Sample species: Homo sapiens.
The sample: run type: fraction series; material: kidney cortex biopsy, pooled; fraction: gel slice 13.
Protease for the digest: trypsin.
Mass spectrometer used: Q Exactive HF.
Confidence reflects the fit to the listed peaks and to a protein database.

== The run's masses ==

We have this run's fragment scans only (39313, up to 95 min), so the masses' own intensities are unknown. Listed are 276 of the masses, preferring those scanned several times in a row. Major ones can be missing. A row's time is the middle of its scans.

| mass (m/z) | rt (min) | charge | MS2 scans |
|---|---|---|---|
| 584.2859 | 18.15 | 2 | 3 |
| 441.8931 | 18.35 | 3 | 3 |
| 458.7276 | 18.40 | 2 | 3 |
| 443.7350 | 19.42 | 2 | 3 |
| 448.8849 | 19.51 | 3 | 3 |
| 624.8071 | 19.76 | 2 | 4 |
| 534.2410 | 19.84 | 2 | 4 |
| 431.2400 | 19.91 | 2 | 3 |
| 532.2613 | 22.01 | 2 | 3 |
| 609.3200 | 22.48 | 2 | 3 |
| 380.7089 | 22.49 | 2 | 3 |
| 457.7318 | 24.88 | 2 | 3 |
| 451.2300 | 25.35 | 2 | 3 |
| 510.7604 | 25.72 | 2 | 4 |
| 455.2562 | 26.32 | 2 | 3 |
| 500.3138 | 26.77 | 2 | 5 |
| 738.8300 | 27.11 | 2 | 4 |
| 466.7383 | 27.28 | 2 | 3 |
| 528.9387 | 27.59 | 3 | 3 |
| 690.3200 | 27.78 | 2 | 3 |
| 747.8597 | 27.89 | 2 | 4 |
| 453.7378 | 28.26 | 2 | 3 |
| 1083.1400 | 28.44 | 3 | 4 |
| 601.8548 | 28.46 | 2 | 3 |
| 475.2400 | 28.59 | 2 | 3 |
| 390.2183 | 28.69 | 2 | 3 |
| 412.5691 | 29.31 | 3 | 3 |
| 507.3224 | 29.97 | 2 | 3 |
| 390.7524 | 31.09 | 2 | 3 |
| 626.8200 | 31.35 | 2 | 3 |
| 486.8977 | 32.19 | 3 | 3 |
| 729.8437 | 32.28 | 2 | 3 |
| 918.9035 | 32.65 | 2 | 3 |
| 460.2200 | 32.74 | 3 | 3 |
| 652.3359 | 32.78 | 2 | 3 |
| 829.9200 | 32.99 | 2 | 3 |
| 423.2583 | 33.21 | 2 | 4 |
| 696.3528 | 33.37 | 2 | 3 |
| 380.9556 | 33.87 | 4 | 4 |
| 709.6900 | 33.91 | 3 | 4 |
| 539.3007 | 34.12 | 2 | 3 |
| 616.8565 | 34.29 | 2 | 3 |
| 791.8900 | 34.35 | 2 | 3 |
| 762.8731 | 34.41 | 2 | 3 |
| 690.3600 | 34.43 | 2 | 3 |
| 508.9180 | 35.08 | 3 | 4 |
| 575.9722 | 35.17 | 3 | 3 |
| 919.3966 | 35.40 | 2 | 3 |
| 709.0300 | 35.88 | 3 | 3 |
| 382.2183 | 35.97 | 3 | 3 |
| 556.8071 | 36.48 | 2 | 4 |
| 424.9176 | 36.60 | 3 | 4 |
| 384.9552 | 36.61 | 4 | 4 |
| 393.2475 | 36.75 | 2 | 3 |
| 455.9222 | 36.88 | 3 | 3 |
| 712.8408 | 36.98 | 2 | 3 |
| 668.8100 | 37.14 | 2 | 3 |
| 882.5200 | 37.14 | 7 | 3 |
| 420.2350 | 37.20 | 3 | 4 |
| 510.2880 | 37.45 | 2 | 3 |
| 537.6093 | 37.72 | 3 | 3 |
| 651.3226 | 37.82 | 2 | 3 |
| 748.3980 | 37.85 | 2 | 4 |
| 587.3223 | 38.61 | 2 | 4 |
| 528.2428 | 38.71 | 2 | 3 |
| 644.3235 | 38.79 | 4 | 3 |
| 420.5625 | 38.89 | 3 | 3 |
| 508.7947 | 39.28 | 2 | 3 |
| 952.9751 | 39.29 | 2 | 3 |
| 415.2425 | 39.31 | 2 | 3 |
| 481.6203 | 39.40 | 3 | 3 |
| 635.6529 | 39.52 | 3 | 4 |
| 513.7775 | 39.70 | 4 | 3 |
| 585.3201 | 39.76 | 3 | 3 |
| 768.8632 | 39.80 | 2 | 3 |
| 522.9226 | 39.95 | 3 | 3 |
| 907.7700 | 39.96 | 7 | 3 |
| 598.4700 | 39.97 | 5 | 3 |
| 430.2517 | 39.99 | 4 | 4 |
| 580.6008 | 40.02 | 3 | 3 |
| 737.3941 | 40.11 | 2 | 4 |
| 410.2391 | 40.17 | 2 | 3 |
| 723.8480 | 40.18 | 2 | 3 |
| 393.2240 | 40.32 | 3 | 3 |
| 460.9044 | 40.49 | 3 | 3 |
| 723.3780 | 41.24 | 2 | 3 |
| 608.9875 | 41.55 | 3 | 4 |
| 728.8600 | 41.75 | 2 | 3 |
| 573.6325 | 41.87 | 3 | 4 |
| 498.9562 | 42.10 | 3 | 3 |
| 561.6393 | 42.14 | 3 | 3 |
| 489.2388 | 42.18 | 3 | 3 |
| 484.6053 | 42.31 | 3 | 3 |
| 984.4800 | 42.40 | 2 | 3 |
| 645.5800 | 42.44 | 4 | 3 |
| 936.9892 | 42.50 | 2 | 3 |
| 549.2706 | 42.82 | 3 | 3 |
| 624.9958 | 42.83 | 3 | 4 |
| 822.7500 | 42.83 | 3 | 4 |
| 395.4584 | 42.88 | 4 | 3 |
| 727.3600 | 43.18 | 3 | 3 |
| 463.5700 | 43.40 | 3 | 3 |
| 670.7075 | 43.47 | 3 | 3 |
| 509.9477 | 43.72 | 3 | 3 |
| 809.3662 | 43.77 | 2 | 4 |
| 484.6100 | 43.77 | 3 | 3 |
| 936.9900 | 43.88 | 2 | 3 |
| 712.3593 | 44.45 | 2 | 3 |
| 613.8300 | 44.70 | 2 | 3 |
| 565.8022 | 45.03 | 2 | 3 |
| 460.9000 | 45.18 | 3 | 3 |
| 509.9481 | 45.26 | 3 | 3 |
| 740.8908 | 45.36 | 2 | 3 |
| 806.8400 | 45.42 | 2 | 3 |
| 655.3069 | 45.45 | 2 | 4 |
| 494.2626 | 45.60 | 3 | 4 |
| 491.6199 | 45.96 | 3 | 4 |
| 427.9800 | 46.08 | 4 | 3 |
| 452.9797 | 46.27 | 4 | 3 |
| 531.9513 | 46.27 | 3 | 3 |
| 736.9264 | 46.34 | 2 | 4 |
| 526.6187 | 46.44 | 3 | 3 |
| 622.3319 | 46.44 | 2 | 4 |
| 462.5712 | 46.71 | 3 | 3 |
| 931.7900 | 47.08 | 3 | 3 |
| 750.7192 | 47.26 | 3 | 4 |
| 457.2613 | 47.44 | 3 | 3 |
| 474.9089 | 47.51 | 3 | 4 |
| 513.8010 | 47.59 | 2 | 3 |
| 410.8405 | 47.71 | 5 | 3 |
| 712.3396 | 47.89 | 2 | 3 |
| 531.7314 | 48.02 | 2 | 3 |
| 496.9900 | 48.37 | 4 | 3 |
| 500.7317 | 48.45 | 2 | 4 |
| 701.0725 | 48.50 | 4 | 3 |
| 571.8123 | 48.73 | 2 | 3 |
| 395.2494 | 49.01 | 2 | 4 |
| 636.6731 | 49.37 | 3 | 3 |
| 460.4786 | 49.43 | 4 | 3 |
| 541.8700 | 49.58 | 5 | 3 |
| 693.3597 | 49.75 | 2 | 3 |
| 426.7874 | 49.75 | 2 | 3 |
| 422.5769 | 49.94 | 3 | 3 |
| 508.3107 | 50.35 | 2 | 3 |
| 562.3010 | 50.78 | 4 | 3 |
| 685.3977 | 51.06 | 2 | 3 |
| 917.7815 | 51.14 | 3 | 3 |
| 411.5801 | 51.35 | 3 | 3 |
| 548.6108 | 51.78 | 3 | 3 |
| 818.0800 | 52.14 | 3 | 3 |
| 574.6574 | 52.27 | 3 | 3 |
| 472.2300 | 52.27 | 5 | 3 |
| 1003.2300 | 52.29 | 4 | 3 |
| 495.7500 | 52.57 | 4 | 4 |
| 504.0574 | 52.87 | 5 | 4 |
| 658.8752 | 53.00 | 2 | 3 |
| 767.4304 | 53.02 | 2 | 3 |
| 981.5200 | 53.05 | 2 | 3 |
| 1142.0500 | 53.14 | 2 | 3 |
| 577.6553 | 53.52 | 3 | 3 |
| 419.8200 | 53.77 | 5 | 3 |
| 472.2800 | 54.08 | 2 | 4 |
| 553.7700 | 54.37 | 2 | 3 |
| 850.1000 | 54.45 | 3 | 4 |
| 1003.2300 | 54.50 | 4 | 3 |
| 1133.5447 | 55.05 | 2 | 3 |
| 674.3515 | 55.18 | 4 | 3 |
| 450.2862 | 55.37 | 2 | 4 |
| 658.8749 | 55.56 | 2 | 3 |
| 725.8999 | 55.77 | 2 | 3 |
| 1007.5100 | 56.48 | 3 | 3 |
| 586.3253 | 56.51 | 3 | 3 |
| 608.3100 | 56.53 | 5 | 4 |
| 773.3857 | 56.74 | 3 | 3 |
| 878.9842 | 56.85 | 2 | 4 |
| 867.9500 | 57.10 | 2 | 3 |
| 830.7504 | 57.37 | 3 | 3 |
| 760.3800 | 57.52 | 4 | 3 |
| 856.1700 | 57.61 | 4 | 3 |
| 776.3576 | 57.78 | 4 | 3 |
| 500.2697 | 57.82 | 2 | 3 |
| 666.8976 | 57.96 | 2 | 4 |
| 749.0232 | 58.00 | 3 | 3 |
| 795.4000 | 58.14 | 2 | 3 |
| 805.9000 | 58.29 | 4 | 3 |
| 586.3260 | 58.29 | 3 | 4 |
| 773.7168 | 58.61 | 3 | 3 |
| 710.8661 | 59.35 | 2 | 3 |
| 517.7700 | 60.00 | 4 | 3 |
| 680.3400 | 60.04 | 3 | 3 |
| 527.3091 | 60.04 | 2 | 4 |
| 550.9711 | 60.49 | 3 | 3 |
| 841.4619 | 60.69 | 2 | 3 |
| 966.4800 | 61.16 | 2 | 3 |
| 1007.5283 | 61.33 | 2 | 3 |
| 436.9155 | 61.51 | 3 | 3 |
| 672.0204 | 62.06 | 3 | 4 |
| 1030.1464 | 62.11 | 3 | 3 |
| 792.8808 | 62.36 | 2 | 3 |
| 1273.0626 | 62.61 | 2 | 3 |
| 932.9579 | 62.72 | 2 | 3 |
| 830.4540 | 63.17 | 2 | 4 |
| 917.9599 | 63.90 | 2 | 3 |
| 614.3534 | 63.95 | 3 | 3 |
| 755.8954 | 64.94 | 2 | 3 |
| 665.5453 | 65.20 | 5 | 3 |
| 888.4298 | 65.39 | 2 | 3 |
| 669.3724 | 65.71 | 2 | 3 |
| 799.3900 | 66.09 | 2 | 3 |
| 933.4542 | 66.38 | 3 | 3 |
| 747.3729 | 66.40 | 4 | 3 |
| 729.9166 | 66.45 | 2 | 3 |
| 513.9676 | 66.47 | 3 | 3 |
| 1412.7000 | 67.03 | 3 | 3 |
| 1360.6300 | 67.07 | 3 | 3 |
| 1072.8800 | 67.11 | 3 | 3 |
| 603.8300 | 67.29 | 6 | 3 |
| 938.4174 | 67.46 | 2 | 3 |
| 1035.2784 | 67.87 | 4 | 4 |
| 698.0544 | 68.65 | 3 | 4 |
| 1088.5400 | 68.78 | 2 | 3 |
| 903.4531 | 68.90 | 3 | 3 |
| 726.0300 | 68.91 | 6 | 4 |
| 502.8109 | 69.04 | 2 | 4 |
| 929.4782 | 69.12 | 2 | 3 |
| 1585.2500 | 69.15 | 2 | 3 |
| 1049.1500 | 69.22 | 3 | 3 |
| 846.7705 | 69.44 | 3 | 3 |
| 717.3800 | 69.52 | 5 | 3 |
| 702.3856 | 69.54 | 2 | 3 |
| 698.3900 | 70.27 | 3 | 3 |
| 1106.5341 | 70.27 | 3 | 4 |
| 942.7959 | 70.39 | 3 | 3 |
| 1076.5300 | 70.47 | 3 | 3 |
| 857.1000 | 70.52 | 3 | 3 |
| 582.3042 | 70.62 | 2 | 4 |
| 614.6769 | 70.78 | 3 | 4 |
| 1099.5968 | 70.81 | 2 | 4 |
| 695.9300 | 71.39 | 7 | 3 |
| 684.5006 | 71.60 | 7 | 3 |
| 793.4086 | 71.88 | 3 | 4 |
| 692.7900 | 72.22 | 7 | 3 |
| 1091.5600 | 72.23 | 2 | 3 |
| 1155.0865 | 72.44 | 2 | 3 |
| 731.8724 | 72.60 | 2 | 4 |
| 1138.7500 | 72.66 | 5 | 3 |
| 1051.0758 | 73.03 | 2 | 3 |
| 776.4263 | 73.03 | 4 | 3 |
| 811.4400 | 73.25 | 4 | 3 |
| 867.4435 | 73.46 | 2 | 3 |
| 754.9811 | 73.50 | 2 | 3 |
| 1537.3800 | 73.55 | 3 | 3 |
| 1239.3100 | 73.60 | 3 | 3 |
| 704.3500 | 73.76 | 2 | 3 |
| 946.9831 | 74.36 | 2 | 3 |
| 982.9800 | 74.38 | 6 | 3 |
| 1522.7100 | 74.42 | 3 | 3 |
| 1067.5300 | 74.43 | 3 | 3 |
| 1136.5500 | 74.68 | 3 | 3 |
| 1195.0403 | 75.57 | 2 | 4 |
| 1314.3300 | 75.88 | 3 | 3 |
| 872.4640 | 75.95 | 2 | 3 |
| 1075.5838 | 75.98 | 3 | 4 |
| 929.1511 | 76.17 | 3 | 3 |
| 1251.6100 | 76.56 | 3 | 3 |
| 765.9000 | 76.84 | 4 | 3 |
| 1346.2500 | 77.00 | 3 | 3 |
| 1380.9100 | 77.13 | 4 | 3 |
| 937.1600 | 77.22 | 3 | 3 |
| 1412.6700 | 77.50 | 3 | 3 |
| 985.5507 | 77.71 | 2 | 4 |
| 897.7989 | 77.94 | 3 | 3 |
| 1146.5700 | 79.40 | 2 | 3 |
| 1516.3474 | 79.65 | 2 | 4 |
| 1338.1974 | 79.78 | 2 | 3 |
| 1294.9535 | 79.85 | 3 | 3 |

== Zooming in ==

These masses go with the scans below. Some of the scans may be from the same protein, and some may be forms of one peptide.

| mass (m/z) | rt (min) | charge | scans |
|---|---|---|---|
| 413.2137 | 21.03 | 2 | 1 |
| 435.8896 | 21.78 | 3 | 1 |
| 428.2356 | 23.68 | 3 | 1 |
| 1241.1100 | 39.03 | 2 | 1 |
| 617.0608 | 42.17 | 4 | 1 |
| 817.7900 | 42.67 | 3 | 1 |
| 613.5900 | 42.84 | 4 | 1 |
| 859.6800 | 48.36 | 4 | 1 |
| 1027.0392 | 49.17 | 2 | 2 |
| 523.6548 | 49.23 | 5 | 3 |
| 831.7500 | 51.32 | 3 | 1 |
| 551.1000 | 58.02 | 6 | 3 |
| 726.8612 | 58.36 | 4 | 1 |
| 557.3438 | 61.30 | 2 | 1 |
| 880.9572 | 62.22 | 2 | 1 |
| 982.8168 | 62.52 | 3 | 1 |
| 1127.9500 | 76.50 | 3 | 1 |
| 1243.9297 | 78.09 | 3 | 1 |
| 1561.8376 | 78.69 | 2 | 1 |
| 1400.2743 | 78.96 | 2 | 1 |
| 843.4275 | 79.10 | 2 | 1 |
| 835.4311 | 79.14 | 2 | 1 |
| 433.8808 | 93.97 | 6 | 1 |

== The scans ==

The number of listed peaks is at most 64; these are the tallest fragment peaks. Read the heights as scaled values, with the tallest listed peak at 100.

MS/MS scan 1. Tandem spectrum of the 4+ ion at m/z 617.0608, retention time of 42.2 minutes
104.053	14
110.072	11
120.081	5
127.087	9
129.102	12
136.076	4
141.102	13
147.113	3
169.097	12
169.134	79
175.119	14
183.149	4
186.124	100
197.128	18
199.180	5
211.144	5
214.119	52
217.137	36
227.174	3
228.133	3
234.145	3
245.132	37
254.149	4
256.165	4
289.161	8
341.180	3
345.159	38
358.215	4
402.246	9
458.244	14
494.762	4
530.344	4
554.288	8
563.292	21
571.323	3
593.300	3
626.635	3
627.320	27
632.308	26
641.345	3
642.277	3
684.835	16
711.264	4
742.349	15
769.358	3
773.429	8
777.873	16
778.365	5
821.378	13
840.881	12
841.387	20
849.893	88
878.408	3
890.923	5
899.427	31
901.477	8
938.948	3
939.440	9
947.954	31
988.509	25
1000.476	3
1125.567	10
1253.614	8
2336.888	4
Leading candidate: NVMLLPVGSADDGAHSQNEKLNR (confidence 99%)
From: Cytosolic non-specific dipeptidase (CNDP2, Q96KP4)
Identified fragments: a2 (186.12) | y16^2+ (849.89) | int. PV-CO (169.13) | b2 (214.12) | b3 (345.16) | int. ML (245.13) | int. ML-CO (217.14) | y18^2+ (947.95) | y17^2+ (899.43) | y11^2+ (627.32) | y18^3+ (632.31) | y8 (988.51) | y9^2+ (563.29) | y16-NH3^2+ (841.39) | int. PV (197.13) | y12^2+ (684.84) | y14^2+ (777.87) | y13^2+ (742.35) | y1 (175.12) | b4 (458.24) | immonium M (104.05) | y15^2+ (821.38) | y16-H2O^2+ (840.88) | immonium H (110.07) | y9 (1125.57) | y18-NH3^2+ (939.44) | y3 (402.25) | y2 (289.16) | y9-H2O^2+ (554.29) | y7 (901.48) | y6 (773.43) | int. LP (211.14) | int. LL-CO (199.18) | y17-NH3^2+ (890.92) | int. PVG (254.15) | int. MLL (358.22) | int. LP-CO (183.15) | y8^2+ (494.76) | y4 (530.34) | b5 (571.32) | int. PVGS (341.18) | int. LN (228.13) | y18-H2O^2+ (938.95) | int. LL (227.17) | y14-NH3^2+ (769.36)

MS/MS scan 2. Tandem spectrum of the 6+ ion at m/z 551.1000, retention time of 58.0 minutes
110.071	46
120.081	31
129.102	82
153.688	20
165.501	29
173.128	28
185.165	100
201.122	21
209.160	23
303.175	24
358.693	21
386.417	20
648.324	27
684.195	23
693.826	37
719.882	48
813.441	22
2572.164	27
Leading candidate: SPN(deam)EFKVYMGHGGKPWVSDFSHPHYLAGR (confidence 35%) or SPNEFKVYMGHGGKPWVSDFSHPHYLAGR picked at isotope +1 (confidence 25%)
From: Cytosolic non-specific dipeptidase (CNDP2, Q96KP4), if the peptide is right
Identified fragments for the first candidate: immonium H (110.07) | y12^2+ (693.83) | immonium F (120.08) | y3 (303.18) | y7 (813.44) | y6^2+ (358.69)

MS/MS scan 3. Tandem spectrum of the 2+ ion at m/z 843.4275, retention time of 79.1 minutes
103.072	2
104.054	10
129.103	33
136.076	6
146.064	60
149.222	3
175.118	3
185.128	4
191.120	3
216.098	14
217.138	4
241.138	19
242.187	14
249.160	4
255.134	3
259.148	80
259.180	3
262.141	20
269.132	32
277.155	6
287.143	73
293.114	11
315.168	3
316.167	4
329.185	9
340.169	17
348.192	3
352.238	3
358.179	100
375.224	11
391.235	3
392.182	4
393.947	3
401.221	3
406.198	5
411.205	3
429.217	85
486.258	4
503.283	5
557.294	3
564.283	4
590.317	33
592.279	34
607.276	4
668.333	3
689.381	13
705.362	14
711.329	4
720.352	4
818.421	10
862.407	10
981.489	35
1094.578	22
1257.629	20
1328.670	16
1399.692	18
Leading candidate: (ac)-MLAAYLYEVSQLKD (confidence 75%)
From: Cytosolic non-specific dipeptidase (CNDP2, Q96KP4), if the peptide is right
Identified fragments: b3 (358.18) | b4 (429.22) | a2 (259.15) | b2 (287.14) | a1 (146.06) | y8 (981.49) | b5 (592.28) | y5 (590.32) | b2-H2O (269.13) | y9 (1094.58) | y2 (262.14) | y10 (1257.63) | y12 (1399.69) | b3-H2O (340.17) | y11 (1328.67) | int. SQ (216.10) | int. LK (242.19) | b6 (705.36) | y6 (689.38) | int. YE (293.11) | y3 (375.22) | immonium M (104.05) | y7 (818.42) | int. SQL (329.19) | int. YL (277.16) | immonium Y (136.08) | int. LYE (406.20) | y4 (503.28) | int. LA (185.13) | int. YEV (392.18) | a5 (564.28) | y4-NH3 (486.26) | int. YL-CO (249.16) | b4-H2O (411.21) | int. VSQ (315.17) | int. AYL (348.19) | a4 (401.22)

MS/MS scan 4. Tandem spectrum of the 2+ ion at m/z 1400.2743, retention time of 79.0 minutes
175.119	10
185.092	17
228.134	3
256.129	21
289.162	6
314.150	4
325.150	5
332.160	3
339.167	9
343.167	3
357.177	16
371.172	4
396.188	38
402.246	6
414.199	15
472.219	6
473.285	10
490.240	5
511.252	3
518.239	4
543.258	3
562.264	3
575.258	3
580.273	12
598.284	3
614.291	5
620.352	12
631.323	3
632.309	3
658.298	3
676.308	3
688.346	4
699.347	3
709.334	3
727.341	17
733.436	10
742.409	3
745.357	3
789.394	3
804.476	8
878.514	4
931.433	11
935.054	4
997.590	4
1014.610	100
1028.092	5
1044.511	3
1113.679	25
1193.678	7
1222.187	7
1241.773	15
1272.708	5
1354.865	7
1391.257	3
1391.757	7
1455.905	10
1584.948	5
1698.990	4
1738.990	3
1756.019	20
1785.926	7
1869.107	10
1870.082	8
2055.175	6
Leading candidate: (ac)-AAATGPSFWLGNETLKVPLALFALNR (confidence 90%)
From: Xaa-Pro dipeptidase (PEPD, P12955)
Identified fragments: y9 (1014.61) | b5-H2O (396.19) | y10 (1113.68) | b3 (256.13) | y16 (1756.02) | b8-H2O (727.34) | b2 (185.09) | b4 (357.18) | y11 (1241.77) | b5 (414.20) | y5 (620.35) | b7-H2O (580.27) | b9 (931.43) | y1 (175.12) | y13 (1455.91) | y17 (1869.11) | y4 (473.29) | y6 (733.44) | b4-H2O (339.17) | y7 (804.48) | y22^2+ (1222.19) | precursor-NH3^2+ (1391.76) | y12 (1354.87) | b17 (1785.93) | y21^2+ (1193.68) | y2 (289.16) | y3 (402.25) | y18 (2055.18) | y14 (1584.95) | y18^2+ (1028.09) | y23^2+ (1272.71) | int. PSFW (518.24) | y17^2+ (935.05) | y16^2+ (878.51) | y15 (1698.99) | int. PSFWLG (688.35) | y9-NH3 (997.59) | int. PSF-H2O (314.15) | b8 (745.36) | b7 (598.28) | y16-NH3 (1738.99) | a3 (228.13) | int. PSFWL (631.32) | b10 (1044.51) | b6 (511.25) | precursor-H2O^2+ (1391.26) | int. PSF (332.16)

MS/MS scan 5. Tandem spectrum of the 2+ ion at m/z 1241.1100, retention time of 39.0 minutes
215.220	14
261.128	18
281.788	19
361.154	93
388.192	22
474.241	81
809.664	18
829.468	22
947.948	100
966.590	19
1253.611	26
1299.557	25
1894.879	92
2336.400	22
Against scan 1, the neutral mass is about 15.99 Da heavier. The peaks in common include scan 1's y18^2+. Shifted by that mass: that scan's b3 to 361.15, b4 to 474.24.
Leading candidate: NVM(ox)LLPVGSADDGAHSQNEKLNR (confidence 60%)
From: Cytosolic non-specific dipeptidase (CNDP2, Q96KP4), if the peptide is right
Identified fragments: y18^2+ (947.95) | b3 (361.15) | y18 (1894.88) | b4 (474.24) | y11 (1253.61) | int. M(ox)L (261.13)

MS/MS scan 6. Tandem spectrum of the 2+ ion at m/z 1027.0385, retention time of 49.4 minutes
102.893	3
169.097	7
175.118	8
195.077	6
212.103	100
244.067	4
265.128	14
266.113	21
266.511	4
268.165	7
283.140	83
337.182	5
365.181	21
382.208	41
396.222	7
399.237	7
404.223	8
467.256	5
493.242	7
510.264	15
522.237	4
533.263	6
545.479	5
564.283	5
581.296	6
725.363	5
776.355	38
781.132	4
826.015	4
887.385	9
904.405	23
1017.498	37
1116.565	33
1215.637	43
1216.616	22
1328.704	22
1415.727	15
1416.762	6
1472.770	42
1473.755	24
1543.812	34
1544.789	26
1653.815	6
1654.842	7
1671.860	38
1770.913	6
Leading candidate: NPAVQAGSIVVLQGGEETQR (confidence 99%)
From: Xaa-Pro dipeptidase (PEPD, P12955)
Identified fragments: b2 (212.10) | b3 (283.14) | y11 (1215.64) | y14 (1472.77) | b4 (382.21) | y16 (1671.86) | y7 (776.36) | y9 (1017.50) | y15 (1543.81) | y10 (1116.57) | y8 (904.41) | y12 (1328.70) | b3-NH3 (266.11) | b4-NH3 (365.18) | b5 (510.26) | y13 (1415.73) | b3-H2O (265.13) | y8-NH3 (887.39) | y1 (175.12) | y3 (404.22) | int. PAV (268.17) | int. PA (169.10) | b5-NH3 (493.24) | y16-NH3 (1654.84) | int. PAVQ (396.22) | y17 (1770.91) | y4 (533.26) | b6 (581.30) | b2-NH3 (195.08) | b6-NH3 (564.28) | b8 (725.36)

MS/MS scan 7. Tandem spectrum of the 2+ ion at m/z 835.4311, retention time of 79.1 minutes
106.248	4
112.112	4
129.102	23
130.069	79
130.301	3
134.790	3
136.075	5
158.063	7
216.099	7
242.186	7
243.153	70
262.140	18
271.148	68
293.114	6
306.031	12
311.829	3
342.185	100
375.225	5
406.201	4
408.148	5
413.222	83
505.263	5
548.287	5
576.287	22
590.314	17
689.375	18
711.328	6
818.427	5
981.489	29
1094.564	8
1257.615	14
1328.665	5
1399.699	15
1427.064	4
Leading candidate: (+26)-MLAAYLYEVSQLKD (confidence 90%)
From: Cytosolic non-specific dipeptidase (CNDP2, Q96KP4)
Identified fragments: b3 (342.19) | b4 (413.22) | a1 (130.07) | a2 (243.15) | b2 (271.15) | b8 (981.49) | b5 (576.29) | b6 (689.38) | y2 (262.14) | y5 (590.31) | y12 (1399.70) | y9 (1094.56) | b1 (158.06) | int. SQ (216.10) | int. LK (242.19) | int. YE (293.11) | y11 (1328.67) | y3 (375.23) | immonium Y (136.08) | y7 (818.43) | a5 (548.29) | int. LYEV (505.26)

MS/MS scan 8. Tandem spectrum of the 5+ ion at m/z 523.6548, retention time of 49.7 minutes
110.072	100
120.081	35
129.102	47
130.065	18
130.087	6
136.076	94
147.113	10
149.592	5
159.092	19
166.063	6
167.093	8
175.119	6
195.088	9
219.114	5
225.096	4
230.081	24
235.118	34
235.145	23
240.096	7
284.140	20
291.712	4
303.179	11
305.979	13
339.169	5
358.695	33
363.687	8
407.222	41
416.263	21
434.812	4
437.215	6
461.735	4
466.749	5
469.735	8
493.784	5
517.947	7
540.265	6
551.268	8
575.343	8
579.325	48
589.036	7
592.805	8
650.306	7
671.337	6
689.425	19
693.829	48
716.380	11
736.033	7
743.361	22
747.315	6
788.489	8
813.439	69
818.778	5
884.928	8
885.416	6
Leading candidate: VYM(ox)GHGGKPWVSDFSHPHYLAGR (confidence 99%)
From: Cytosolic non-specific dipeptidase (CNDP2, Q96KP4)
Identified fragments: immonium H (110.07) | immonium Y (136.08) | y7 (813.44) | y5 (579.33) | y12^2+ (693.83) | y7^2+ (407.22) | immonium F (120.08) | int. HP (235.12) | y6^2+ (358.70) | a2 (235.15) | y13^2+ (743.36) | y4 (416.26) | int. PW (284.14) | immonium W (159.09) | y3 (303.18) | y6 (716.38) | int. GH (195.09) | int. GH-CO (167.09) | y15^2+ (884.93) | y10^2+ (592.81) | y11^2+ (650.31) | y1 (175.12)

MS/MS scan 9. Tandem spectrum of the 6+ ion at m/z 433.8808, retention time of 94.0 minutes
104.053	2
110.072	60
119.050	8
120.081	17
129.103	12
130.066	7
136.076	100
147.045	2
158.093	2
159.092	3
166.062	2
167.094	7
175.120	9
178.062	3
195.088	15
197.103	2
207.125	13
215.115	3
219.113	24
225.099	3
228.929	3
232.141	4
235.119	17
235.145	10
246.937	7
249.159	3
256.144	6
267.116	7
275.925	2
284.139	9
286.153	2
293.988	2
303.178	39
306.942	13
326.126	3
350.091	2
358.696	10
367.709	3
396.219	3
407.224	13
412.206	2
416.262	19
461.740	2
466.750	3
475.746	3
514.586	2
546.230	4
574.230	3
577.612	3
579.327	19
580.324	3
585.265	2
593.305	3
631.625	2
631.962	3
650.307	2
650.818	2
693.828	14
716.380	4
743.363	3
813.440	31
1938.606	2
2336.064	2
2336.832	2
Against scan 8, this peptide measures about 16.00 Da lighter. Shared peaks include scan 8's y4, y5, y6, y6^2+, y7, y7^2+, y12^2+ and y13^2+.
Leading candidate: VYMGHGGKPWVSDFSHPHYLAGR (confidence 99%)
From: Cytosolic non-specific dipeptidase (CNDP2, Q96KP4)
Identified fragments: immonium Y (136.08) | immonium H (110.07) | y3 (303.18) | y7 (813.44) | y5 (579.33) | y4 (416.26) | int. HP (235.12) | immonium F (120.08) | int. GH (195.09) | y12^2+ (693.83) | y7^2+ (407.22) | int. HP-CO (207.13) | a2 (235.15) | y6^2+ (358.70) | y1 (175.12) | int. PW (284.14) | int. GH-CO (167.09) | int. PW-CO (256.14) | y6 (716.38) | y2 (232.14) | int. MGH (326.13) | y13^2+ (743.36) | y2-NH3 (215.12) | int. SH (225.10) | immonium W (159.09) | y8^2+ (475.75) | y1-NH3 (158.09) | b12^2+ (650.31) | immonium M (104.05) | int. SH-CO (197.10) | int. PWVSD (585.27) | y3-NH3 (286.15)

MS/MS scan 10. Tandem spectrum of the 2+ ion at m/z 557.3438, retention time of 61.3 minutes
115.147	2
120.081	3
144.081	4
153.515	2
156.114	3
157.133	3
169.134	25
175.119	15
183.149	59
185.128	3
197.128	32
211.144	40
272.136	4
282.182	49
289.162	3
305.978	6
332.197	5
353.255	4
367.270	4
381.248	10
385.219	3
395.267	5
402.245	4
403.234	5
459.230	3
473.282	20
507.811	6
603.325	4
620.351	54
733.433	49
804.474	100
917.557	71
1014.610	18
Compared with scan 4, the neutral mass is about 1685.86 Da lighter. Recurring here: scan 4's y1, y2, y3, y4, y5, y6, y7 and y9.
Leading candidate: VPLALFALNR (confidence 99%)
From: Xaa-Pro dipeptidase (PEPD, P12955)
Identified fragments: y7 (804.47) | y8 (917.56) | int. PL-CO (183.15) | y5 (620.35) | y6 (733.43) | int. PLA (282.18) | int. PL (211.14) | b2 (197.13) | a2 (169.13) | y4 (473.28) | y9 (1014.61) | y1 (175.12) | b4 (381.25) | y9^2+ (507.81) | int. ALF (332.20) | int. PLAL (395.27) | int. ALFA (403.23) | y2-NH3 (272.14) | y3 (402.25) | a4 (353.26) | y5-NH3 (603.33) | immonium F (120.08) | y2 (289.16) | y3-NH3 (385.22) | int. LA (185.13) | int. LA-CO (157.13)

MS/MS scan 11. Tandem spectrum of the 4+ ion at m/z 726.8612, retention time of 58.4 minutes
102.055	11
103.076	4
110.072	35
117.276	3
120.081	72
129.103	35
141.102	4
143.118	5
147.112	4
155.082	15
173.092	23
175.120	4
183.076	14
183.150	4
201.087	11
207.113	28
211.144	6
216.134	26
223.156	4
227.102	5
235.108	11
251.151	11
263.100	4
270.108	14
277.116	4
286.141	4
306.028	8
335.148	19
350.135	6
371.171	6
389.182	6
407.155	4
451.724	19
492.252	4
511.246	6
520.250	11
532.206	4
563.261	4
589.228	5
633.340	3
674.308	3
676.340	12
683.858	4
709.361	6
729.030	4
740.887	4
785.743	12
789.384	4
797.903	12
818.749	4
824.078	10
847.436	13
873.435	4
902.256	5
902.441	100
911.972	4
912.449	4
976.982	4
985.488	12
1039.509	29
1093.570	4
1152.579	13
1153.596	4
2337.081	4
Leading candidate: EASFDGISKFEVNNTILHPEIVEC(cam)R (confidence 99%)
From: Xaa-Pro dipeptidase (PEPD, P12955)
Identified fragments: y7 (902.44) | immonium F (120.08) | immonium H (110.07) | y8 (1039.51) | int. SF-CO (207.11) | int. SK (216.13) | a2 (173.09) | y2 (335.15) | y7^2+ (451.72) | b2-H2O (183.08) | b3-H2O (270.11) | y9 (1152.58) | y14^2+ (847.44) | y20^3+ (785.74) | y16^2+ (985.49) | y5 (676.34) | y13^2+ (797.90) | a1 (102.06) | b2 (201.09) | int. LH (251.15) | y8^2+ (520.25) | int. SF (235.11) | y21^3+ (824.08) | int. SFD (350.14) | y8-H2O^2+ (511.25) | int. PE (227.10) | b6-H2O (589.23) | y15^2+ (911.97) | y1 (175.12) | int. DGI (286.14) | int. LH-CO (223.16) | y12^2+ (740.89) | b5-H2O (532.21) | y16-NH3^2+ (976.98) | y18^3+ (729.03) | int. FE (277.12) | int. FD (263.10) | y13-NH3^2+ (789.38) | int. SFDG (407.16) | y4 (563.26) | y11^2+ (683.86) | y10^2+ (633.34)

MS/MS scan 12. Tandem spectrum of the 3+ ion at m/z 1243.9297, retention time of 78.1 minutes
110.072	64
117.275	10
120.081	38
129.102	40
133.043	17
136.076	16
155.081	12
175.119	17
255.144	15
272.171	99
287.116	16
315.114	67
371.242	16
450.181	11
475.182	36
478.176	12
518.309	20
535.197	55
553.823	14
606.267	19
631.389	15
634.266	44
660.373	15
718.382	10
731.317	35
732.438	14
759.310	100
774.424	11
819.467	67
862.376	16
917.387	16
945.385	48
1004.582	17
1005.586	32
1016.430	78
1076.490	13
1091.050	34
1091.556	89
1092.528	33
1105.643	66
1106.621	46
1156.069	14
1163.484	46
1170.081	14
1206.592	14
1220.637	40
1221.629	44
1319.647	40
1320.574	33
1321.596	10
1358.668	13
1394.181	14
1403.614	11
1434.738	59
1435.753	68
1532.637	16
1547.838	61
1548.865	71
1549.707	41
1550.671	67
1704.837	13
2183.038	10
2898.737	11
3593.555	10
Leading candidate: (pyro)-QESFFHWAFGVTEPGC(cam)YGVIDVDTGKSTLFVPR (confidence 99%)
From: Xaa-Pro dipeptidase (PEPD, P12955)
Identified fragments: b6 (759.31) | y2 (272.17) | b8 (1016.43) | y13 isotope (1435.75) | y7 (819.47) | int. PGC(cam) (315.11) | y10 (1105.64) | immonium H (110.07) | y14 (1547.84) | y13 (1434.74) | int. PGC(cam)YG (535.20) | b7 (945.39) | b9 (1163.48) | int. PGC(cam)YGV (634.27) | immonium F (120.08) | b4 (475.18) | a6 (731.32) | y20^2+ (1091.05) | y4 (518.31) | y1 (175.12) | y9 (1004.58) | immonium C(cam) (133.04) | immonium Y (136.08) | y3 (371.24) | b13-NH3 (1532.64) | a7 (917.39) | y5 (631.39) | y12^2+ (660.37) | y2-NH3 (255.14) | y6 (732.44) | int. PGC(cam)Y (478.18) | int. PG (155.08) | b12-NH3 (1403.61) | y14^2+ (774.42)

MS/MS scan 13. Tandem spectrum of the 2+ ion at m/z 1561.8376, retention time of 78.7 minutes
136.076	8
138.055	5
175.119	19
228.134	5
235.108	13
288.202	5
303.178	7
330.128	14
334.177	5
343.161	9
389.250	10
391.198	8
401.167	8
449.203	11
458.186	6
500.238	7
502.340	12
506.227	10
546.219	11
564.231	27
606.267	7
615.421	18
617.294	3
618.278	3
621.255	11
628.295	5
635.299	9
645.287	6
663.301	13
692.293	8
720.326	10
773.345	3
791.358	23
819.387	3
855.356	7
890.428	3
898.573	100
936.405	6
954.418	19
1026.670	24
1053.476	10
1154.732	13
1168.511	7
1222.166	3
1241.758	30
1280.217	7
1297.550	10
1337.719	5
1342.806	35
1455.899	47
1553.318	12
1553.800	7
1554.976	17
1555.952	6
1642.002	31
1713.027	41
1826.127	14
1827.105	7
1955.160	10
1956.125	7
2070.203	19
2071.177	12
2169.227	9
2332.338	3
Leading candidate: YAVDDVQYVDEIASVLTSQKPSVLLTLR (confidence 99%)
From: Xaa-Pro dipeptidase (PEPD, P12955)
Identified fragments: y8 (898.57) | y13 (1455.90) | y16 (1713.03) | y12 (1342.81) | y15 (1642.00) | y11 (1241.76) | b5 (564.23) | y9 (1026.67) | b7 (791.36) | y19 (2070.20) | y1 (175.12) | b8 (954.42) | y5 (615.42) | y14 (1554.98) | int. VDD (330.13) | y17 (1826.13) | y10 (1154.73) | b2 (235.11) | b6 (663.30) | precursor-NH3^2+ (1553.32) | y4 (502.34) | b4 (449.20) | b5-H2O (546.22) | b11 (1297.55) | b9 (1053.48) | y3 (389.25) | int. DVQY (506.23) | y18 (1955.16) | y20 (2169.23) | int. DVQ (343.16) | int. VQY (391.20) | int. AVDD (401.17) | immonium Y (136.08) | y23^2+ (1280.22) | b10 (1168.51) | b6-H2O (645.29) | int. DDVQ (458.19) | b8-H2O (936.41) | int. VQ (228.13) | y24^2+ (1337.72) | b3 (334.18) | y2 (288.20) | b7-H2O (773.35) | y21 (2332.34) | y22-NH3^2+ (1222.17)

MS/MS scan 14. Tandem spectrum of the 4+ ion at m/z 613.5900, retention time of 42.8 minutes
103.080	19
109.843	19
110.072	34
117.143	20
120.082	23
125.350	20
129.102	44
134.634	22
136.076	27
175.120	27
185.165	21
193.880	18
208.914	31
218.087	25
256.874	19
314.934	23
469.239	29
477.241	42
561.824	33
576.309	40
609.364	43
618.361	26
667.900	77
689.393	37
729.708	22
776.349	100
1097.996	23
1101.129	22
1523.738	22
Leading candidate: LRKNPAVQAGSIVVLQGGEETQR picked at isotope +1 (confidence 50%) or LRKNPAVQAGSIVVLQ(deam)GGEETQR (confidence 10%)
From: Xaa-Pro dipeptidase (PEPD, P12955), if the peptide is right
Identified fragments for the first candidate: y7 (776.35) | b13^2+ (667.90) | b12-H2O^2+ (609.36) | b11^2+ (561.82) | y1 (175.12) | b12^2+ (618.36)

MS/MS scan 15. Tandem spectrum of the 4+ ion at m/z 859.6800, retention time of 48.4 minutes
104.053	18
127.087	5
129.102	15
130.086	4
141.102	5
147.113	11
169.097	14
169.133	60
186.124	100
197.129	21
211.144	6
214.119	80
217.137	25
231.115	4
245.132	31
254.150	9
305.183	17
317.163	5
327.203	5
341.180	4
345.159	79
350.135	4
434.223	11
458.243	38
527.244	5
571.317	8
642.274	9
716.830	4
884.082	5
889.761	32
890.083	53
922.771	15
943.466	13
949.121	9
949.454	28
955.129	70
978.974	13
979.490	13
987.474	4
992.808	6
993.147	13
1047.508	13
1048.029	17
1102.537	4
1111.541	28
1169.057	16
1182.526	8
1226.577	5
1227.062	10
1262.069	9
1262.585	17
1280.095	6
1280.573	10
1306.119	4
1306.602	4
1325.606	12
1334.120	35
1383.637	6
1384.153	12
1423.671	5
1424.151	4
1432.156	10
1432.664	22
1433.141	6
Leading candidate: NVMLLPVGSADDGAHSQNEKLNRYNYIEGTK picked at isotope +2 (confidence 99%)
From: Cytosolic non-specific dipeptidase (CNDP2, Q96KP4)
Identified fragments: a2 (186.12) | b2 (214.12) | b3 (345.16) | y26^3+ (955.13) | int. PV-CO (169.13) | b4 (458.24) | y24^2+ (1334.12) | y24^3+ (889.76) | int. ML (245.13) | y19^2+ (1111.54) | int. ML-CO (217.14) | y26^2+ isotope (1432.66) | int. PV (197.13) | immonium M (104.05) | y3 (305.18) | y20^2+ (1169.06) | y1-H2O (129.10) | y25^3+ (922.77) | y27^3+ isotope (993.15) | y17^2+ (1047.51) | y16^2+ (978.97) | y24-NH3^2+ (1325.61) | y4 (434.22) | y1 (147.11) | y26^2+ (1432.16) | int. PVG (254.15) | b5 (571.32) | y27^3+ (992.81) | y25^2+ (1383.64) | int. LP (211.14) | y21^2+ (1226.58) | a3 (317.16) | y26-NH3^2+ (1423.67) | int. PVGSAD (527.24) | int. PVGS (341.18) | y19-H2O^2+ (1102.54) | y8 (987.47) | y1-NH3 (130.09) | int. VM (231.12)

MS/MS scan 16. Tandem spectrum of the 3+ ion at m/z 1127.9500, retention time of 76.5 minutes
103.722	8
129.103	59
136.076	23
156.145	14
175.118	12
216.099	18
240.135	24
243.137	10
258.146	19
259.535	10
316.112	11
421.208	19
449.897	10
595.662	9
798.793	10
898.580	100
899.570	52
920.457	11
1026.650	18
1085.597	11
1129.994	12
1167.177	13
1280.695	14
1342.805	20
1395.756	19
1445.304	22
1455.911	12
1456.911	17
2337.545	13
Leading candidate: EKYAVDDVQYVDEIASVLTSQKPSVLLTLR picked at isotope +2 (confidence 50%) or EKYAVDDVQ(deam)YVDEIASVLTSQKPSVLLTLR picked at isotope +1 (confidence 10%)
From: Xaa-Pro dipeptidase (PEPD, P12955), if the peptide is right
Identified fragments for the first candidate: y8 (898.58) | b2-H2O (240.14) | immonium Y (136.08) | y12 (1342.81) | b3 (421.21) | b2 (258.15) | y9 (1026.65) | int. SQ (216.10) | y13 isotope (1456.91) | y1 (175.12) | y13 (1455.91)

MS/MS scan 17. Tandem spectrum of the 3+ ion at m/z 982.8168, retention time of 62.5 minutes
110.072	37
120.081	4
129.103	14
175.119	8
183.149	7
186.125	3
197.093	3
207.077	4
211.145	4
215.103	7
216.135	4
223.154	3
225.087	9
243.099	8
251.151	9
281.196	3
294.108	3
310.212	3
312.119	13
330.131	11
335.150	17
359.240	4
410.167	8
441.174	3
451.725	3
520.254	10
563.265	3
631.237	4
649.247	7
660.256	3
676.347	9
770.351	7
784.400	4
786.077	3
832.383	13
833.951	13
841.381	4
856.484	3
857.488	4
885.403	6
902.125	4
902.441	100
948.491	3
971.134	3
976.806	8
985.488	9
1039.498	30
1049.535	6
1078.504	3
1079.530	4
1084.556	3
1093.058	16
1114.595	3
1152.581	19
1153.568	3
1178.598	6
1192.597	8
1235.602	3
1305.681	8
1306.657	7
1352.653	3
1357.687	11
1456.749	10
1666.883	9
Relative to scan 11, this peptide measures about 42.01 Da heavier. Recurring here: scan 11's y4, y5, y7, y7^2+, y8, y8^2+, y9 and y16^2+. Shifted by that mass: scan 11's b2 to 243.10.
Leading candidate: (ac)-EASFDGISKFEVNNTILHPEIVEC(cam)R (confidence 85%)
From: Xaa-Pro dipeptidase (PEPD, P12955)
Identified fragments: y7 (902.44) | immonium H (110.07) | y8 (1039.50) | y9 (1152.58) | y2 (335.15) | y18^2+ (1093.06) | b3-H2O (312.12) | b15-H2O^2+ (832.38) | b3 (330.13) | y8^2+ (520.25) | int. LH (251.15) | y16^2+ (985.49) | y5 (676.35) | b2-H2O (225.09) | y1 (175.12) | precursor-H2O^3+ (976.81) | b2 (243.10) | b21^2+ (1192.60) | a2 (215.10) | b6 (649.25) | b23^2+ (1306.66) | y7-NH3 (885.40) | y17^2+ (1049.54) | int. SK (216.14) | y23^3+ (902.13) | immonium F (120.08) | b15^2+ (841.38) | b6-H2O (631.24) | b12 (1352.65) | int. LH-CO (223.15) | y7^2+ (451.73) | y4 (563.27) | y18-NH3^2+ (1084.56)

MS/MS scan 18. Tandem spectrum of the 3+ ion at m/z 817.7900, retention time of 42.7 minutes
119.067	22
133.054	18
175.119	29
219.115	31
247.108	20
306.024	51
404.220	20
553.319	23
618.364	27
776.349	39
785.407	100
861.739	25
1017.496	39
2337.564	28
Leading candidate: LRKNPAVQAGSIVVLQGGEETQR picked at isotope +1 (confidence 60%)
From: Xaa-Pro dipeptidase (PEPD, P12955), if the peptide is right
Identified fragments: y7 (776.35) | y9 (1017.50) | y1 (175.12) | b12^2+ (618.36) | y3 (404.22)

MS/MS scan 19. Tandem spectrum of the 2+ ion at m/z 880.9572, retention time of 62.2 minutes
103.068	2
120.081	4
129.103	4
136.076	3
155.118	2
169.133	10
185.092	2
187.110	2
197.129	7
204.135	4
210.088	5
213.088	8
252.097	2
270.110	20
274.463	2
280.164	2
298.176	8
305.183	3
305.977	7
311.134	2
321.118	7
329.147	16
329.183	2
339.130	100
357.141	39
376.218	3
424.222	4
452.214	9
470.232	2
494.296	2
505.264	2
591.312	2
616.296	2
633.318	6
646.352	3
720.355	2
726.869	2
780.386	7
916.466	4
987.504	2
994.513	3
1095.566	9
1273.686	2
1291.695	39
Leading candidate: (+26)-EGGSIPVTLTFQEATGK (confidence 90%)
From: Cytosolic non-specific dipeptidase (CNDP2, Q96KP4)
Identified fragments: b4-H2O (339.13) | y12 (1291.70) | b4 (357.14) | b3 (270.11) | a4 (329.15) | int. PV-CO (169.13) | y10 (1095.57) | b5-H2O (452.21) | b2 (213.09) | int. SIP (298.18) | int. PV (197.13) | y7 (780.39) | y6 (633.32) | y1-H2O (129.10) | immonium F (120.08) | y2 (204.14) | y3 (305.18) | y9 (994.51) | y12^2+ (646.35) | y4 (376.22) | y5 (505.26) | y12-H2O (1273.69) | y6-NH3 (616.30) | b3-H2O (252.10) | int. SIP-H2O (280.16) | y2-NH3 (187.11) | b5 (470.23) | a2 (185.09)

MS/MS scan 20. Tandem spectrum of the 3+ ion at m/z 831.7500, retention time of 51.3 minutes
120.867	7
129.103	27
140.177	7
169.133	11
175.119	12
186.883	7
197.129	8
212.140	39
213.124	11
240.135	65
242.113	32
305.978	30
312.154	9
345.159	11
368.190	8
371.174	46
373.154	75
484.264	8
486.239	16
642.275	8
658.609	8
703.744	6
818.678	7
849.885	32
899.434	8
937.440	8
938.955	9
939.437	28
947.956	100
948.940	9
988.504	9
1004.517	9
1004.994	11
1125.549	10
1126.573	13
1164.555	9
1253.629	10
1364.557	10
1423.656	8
Leading candidate: (fo)-NVMLLPVGSADDGAHSQNEKLNR (confidence 35%)
From: Cytosolic non-specific dipeptidase (CNDP2, Q96KP4), if the peptide is right
Identified fragments: y18^2+ (947.96) | b3 (373.15) | y16^2+ (849.89) | b2 (242.11) | y18-NH3^2+ (939.44) | b4 (486.24) | y21^2+ (1126.57) | y1 (175.12) | a3 (345.16) | int. PV-CO (169.13) | b11 (1125.55) | y11 (1253.63) | y8 (988.50) | y18-H2O^2+ (938.96) | y17^2+ (899.43) | int. PV (197.13)

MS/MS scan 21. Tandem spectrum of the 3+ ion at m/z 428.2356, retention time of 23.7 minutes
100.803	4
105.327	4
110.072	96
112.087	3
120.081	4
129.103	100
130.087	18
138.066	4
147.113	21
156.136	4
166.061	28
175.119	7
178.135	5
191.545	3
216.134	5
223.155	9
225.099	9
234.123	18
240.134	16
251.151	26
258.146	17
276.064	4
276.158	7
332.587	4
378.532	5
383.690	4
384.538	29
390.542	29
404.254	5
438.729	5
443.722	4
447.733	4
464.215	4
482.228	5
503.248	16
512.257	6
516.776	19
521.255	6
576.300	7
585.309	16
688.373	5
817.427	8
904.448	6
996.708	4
Leading candidate: IHSKEHFKEK (confidence 99%)
From: Xaa-Pro dipeptidase (PEPD, P12955)
Identified fragments: y1-H2O (129.10) | immonium H (110.07) | y9^3+ (390.54) | b2 (251.15) | y1 (147.11) | y8^2+ (516.78) | y1-NH3 (130.09) | y2-H2O (258.15) | y9^2+ (585.31) | int. HS (225.10) | a2 (223.16) | y6 (817.43) | y9-H2O^2+ (576.30) | y2 (276.16) | y3 (404.25) | y5 (688.37) | int. SK (216.13) | immonium F (120.08)

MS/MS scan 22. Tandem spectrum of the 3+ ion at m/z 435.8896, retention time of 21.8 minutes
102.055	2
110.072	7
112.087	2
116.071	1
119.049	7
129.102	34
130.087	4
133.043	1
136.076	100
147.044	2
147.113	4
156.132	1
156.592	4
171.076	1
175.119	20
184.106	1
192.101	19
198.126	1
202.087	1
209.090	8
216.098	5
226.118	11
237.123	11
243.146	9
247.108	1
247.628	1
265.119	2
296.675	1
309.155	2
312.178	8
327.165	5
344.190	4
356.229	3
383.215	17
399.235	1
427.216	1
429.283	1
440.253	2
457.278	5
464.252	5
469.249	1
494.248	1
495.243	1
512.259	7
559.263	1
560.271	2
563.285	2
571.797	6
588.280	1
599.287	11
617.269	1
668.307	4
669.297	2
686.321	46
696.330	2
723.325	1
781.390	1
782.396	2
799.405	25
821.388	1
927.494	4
Leading candidate: YTNKISSEAHR (confidence 99%)
From: Xaa-Pro dipeptidase (PEPD, P12955)
Identified fragments: immonium Y (136.08) | y6 (686.32) | y7 (799.41) | y1 (175.12) | y3 (383.22) | y5 (599.29) | a2 (237.12) | int. NK (243.15) | y2 (312.18) | immonium H (110.07) | y4 (512.26) | y10^2+ (571.80) | int. TNKI (457.28) | y8^2+ (464.25) | int. TN (216.10) | y6-H2O (668.31) | int. TNK (344.19) | y2^2+ (156.59) | y8 (927.49) | int. NKI (356.23) | immonium E (102.06) | y10-NH3^2+ (563.29) | b2 (265.12) | y6-NH3 (669.30) | immonium R-NH3 (112.09) | y7-H2O (781.39) | y4-H2O^2+ (247.63) | y4-H2O (494.25) | b2-H2O (247.11)

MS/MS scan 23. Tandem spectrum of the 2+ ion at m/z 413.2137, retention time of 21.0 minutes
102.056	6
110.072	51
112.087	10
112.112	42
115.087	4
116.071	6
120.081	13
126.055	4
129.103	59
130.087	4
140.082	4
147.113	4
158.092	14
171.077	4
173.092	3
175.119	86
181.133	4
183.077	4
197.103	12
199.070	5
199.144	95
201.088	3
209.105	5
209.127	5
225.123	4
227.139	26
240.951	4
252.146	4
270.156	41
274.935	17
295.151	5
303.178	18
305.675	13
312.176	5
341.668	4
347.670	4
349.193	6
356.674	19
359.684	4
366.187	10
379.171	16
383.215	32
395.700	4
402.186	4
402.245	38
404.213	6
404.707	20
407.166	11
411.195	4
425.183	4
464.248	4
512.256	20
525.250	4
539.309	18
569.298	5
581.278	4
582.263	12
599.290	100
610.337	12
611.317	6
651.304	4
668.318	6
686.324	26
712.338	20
Against scan 22, this peptide measures about 480.23 Da lighter. The peaks in common include scan 22's y1, y2, y3, y4, y5 and y6.
Leading candidate: (+26)-ISSEAHR (confidence 65%)
From: Xaa-Pro dipeptidase (PEPD, P12955), if the peptide is right
Identified fragments: y5 (599.29) | a2 (199.14) | y1 (175.12) | immonium H (110.07) | a1 (112.11) | y3 (383.22) | y6 (686.32) | b2 (227.14) | precursor-NH3^2+ (404.71) | y4 (512.26) | y1-NH3 (158.09) | y5-NH3 (582.26) | y3-NH3 (366.19) | immonium R-NH3 (112.09) | y6-H2O (668.32) | precursor-H2O^2+ (404.21) | immonium E (102.06) | int. AH (209.11) | y2 (312.18) | b2-H2O (209.13) | y2-NH3 (295.15) | y5-H2O (581.28) | int. EA-H2O (183.08) | b6 (651.30) | int. EA-CO (173.09) | int. EA (201.09)

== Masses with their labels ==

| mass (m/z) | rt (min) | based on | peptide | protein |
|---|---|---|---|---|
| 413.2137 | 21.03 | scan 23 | (+26)-ISSEAHR (uncertain) | PEPD, if the peptide is right |
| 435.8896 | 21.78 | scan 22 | YTNKISSEAHR | PEPD |
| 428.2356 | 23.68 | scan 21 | IHSKEHFKEK | PEPD |
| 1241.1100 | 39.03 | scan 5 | NVM(ox)LLPVGSADDGAHSQNEKLNR (uncertain) | CNDP2, if the peptide is right |
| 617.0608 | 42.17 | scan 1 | NVMLLPVGSADDGAHSQNEKLNR | CNDP2 |
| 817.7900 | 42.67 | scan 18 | LRKNPAVQAGSIVVLQGGEETQR picked at isotope +1 (uncertain) | PEPD, if the peptide is right |
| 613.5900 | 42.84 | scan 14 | LRKNPAVQAGSIVVLQGGEETQR picked at isotope +1 (only a guess) | PEPD, if the peptide is right |
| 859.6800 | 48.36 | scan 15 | NVMLLPVGSADDGAHSQNEKLNRYNYIEGTK picked at isotope +2 | CNDP2 |
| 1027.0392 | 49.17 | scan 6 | NPAVQAGSIVVLQGGEETQR | PEPD |
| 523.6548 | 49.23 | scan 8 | VYM(ox)GHGGKPWVSDFSHPHYLAGR | CNDP2 |
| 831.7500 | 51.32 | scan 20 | (fo)-NVMLLPVGSADDGAHSQNEKLNR (only a guess) | CNDP2, if the peptide is right |
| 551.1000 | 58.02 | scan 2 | SPN(deam)EFKVYMGHGGKPWVSDFSHPHYLAGR (only a guess) | CNDP2, if the peptide is right |
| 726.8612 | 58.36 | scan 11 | EASFDGISKFEVNNTILHPEIVEC(cam)R | PEPD |
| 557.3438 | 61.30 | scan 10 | VPLALFALNR | PEPD |
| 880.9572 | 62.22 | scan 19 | (+26)-EGGSIPVTLTFQEATGK | CNDP2 |
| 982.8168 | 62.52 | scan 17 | (ac)-EASFDGISKFEVNNTILHPEIVEC(cam)R | PEPD |
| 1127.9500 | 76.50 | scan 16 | EKYAVDDVQYVDEIASVLTSQKPSVLLTLR picked at isotope +2 (uncertain) | PEPD, if the peptide is right |
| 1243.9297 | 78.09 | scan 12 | (pyro)-QESFFHWAFGVTEPGC(cam)YGVIDVDTGKSTLFVPR | PEPD |
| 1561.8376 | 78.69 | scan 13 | YAVDDVQYVDEIASVLTSQKPSVLLTLR | PEPD |
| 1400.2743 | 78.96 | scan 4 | (ac)-AAATGPSFWLGNETLKVPLALFALNR | PEPD |
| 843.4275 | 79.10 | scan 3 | (ac)-MLAAYLYEVSQLKD (uncertain) | CNDP2, if the peptide is right |
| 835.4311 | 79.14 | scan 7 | (+26)-MLAAYLYEVSQLKD | CNDP2 |
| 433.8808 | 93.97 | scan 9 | VYMGHGGKPWVSDFSHPHYLAGR | CNDP2 |

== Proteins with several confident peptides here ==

- Scans 1, 7, 8, 9, 15 and 19: 5 peptides of Cytosolic non-specific dipeptidase (CNDP2, Q96KP4). These scans cover residues 376-398 and 414-475 of its 475 residues. Scans 2, 3, 5 and 20 may belong here too.
- Scans 4, 6, 10, 11, 12, 13, 17, 21 and 22: 8 peptides of Xaa-Pro dipeptidase (PEPD, P12955). These scans cover residues 2-27, 37-56, 67-99, 111-148, 160-184 and 197-207 of its 493 residues. Scans 14, 16, 18 and 23 may belong here too.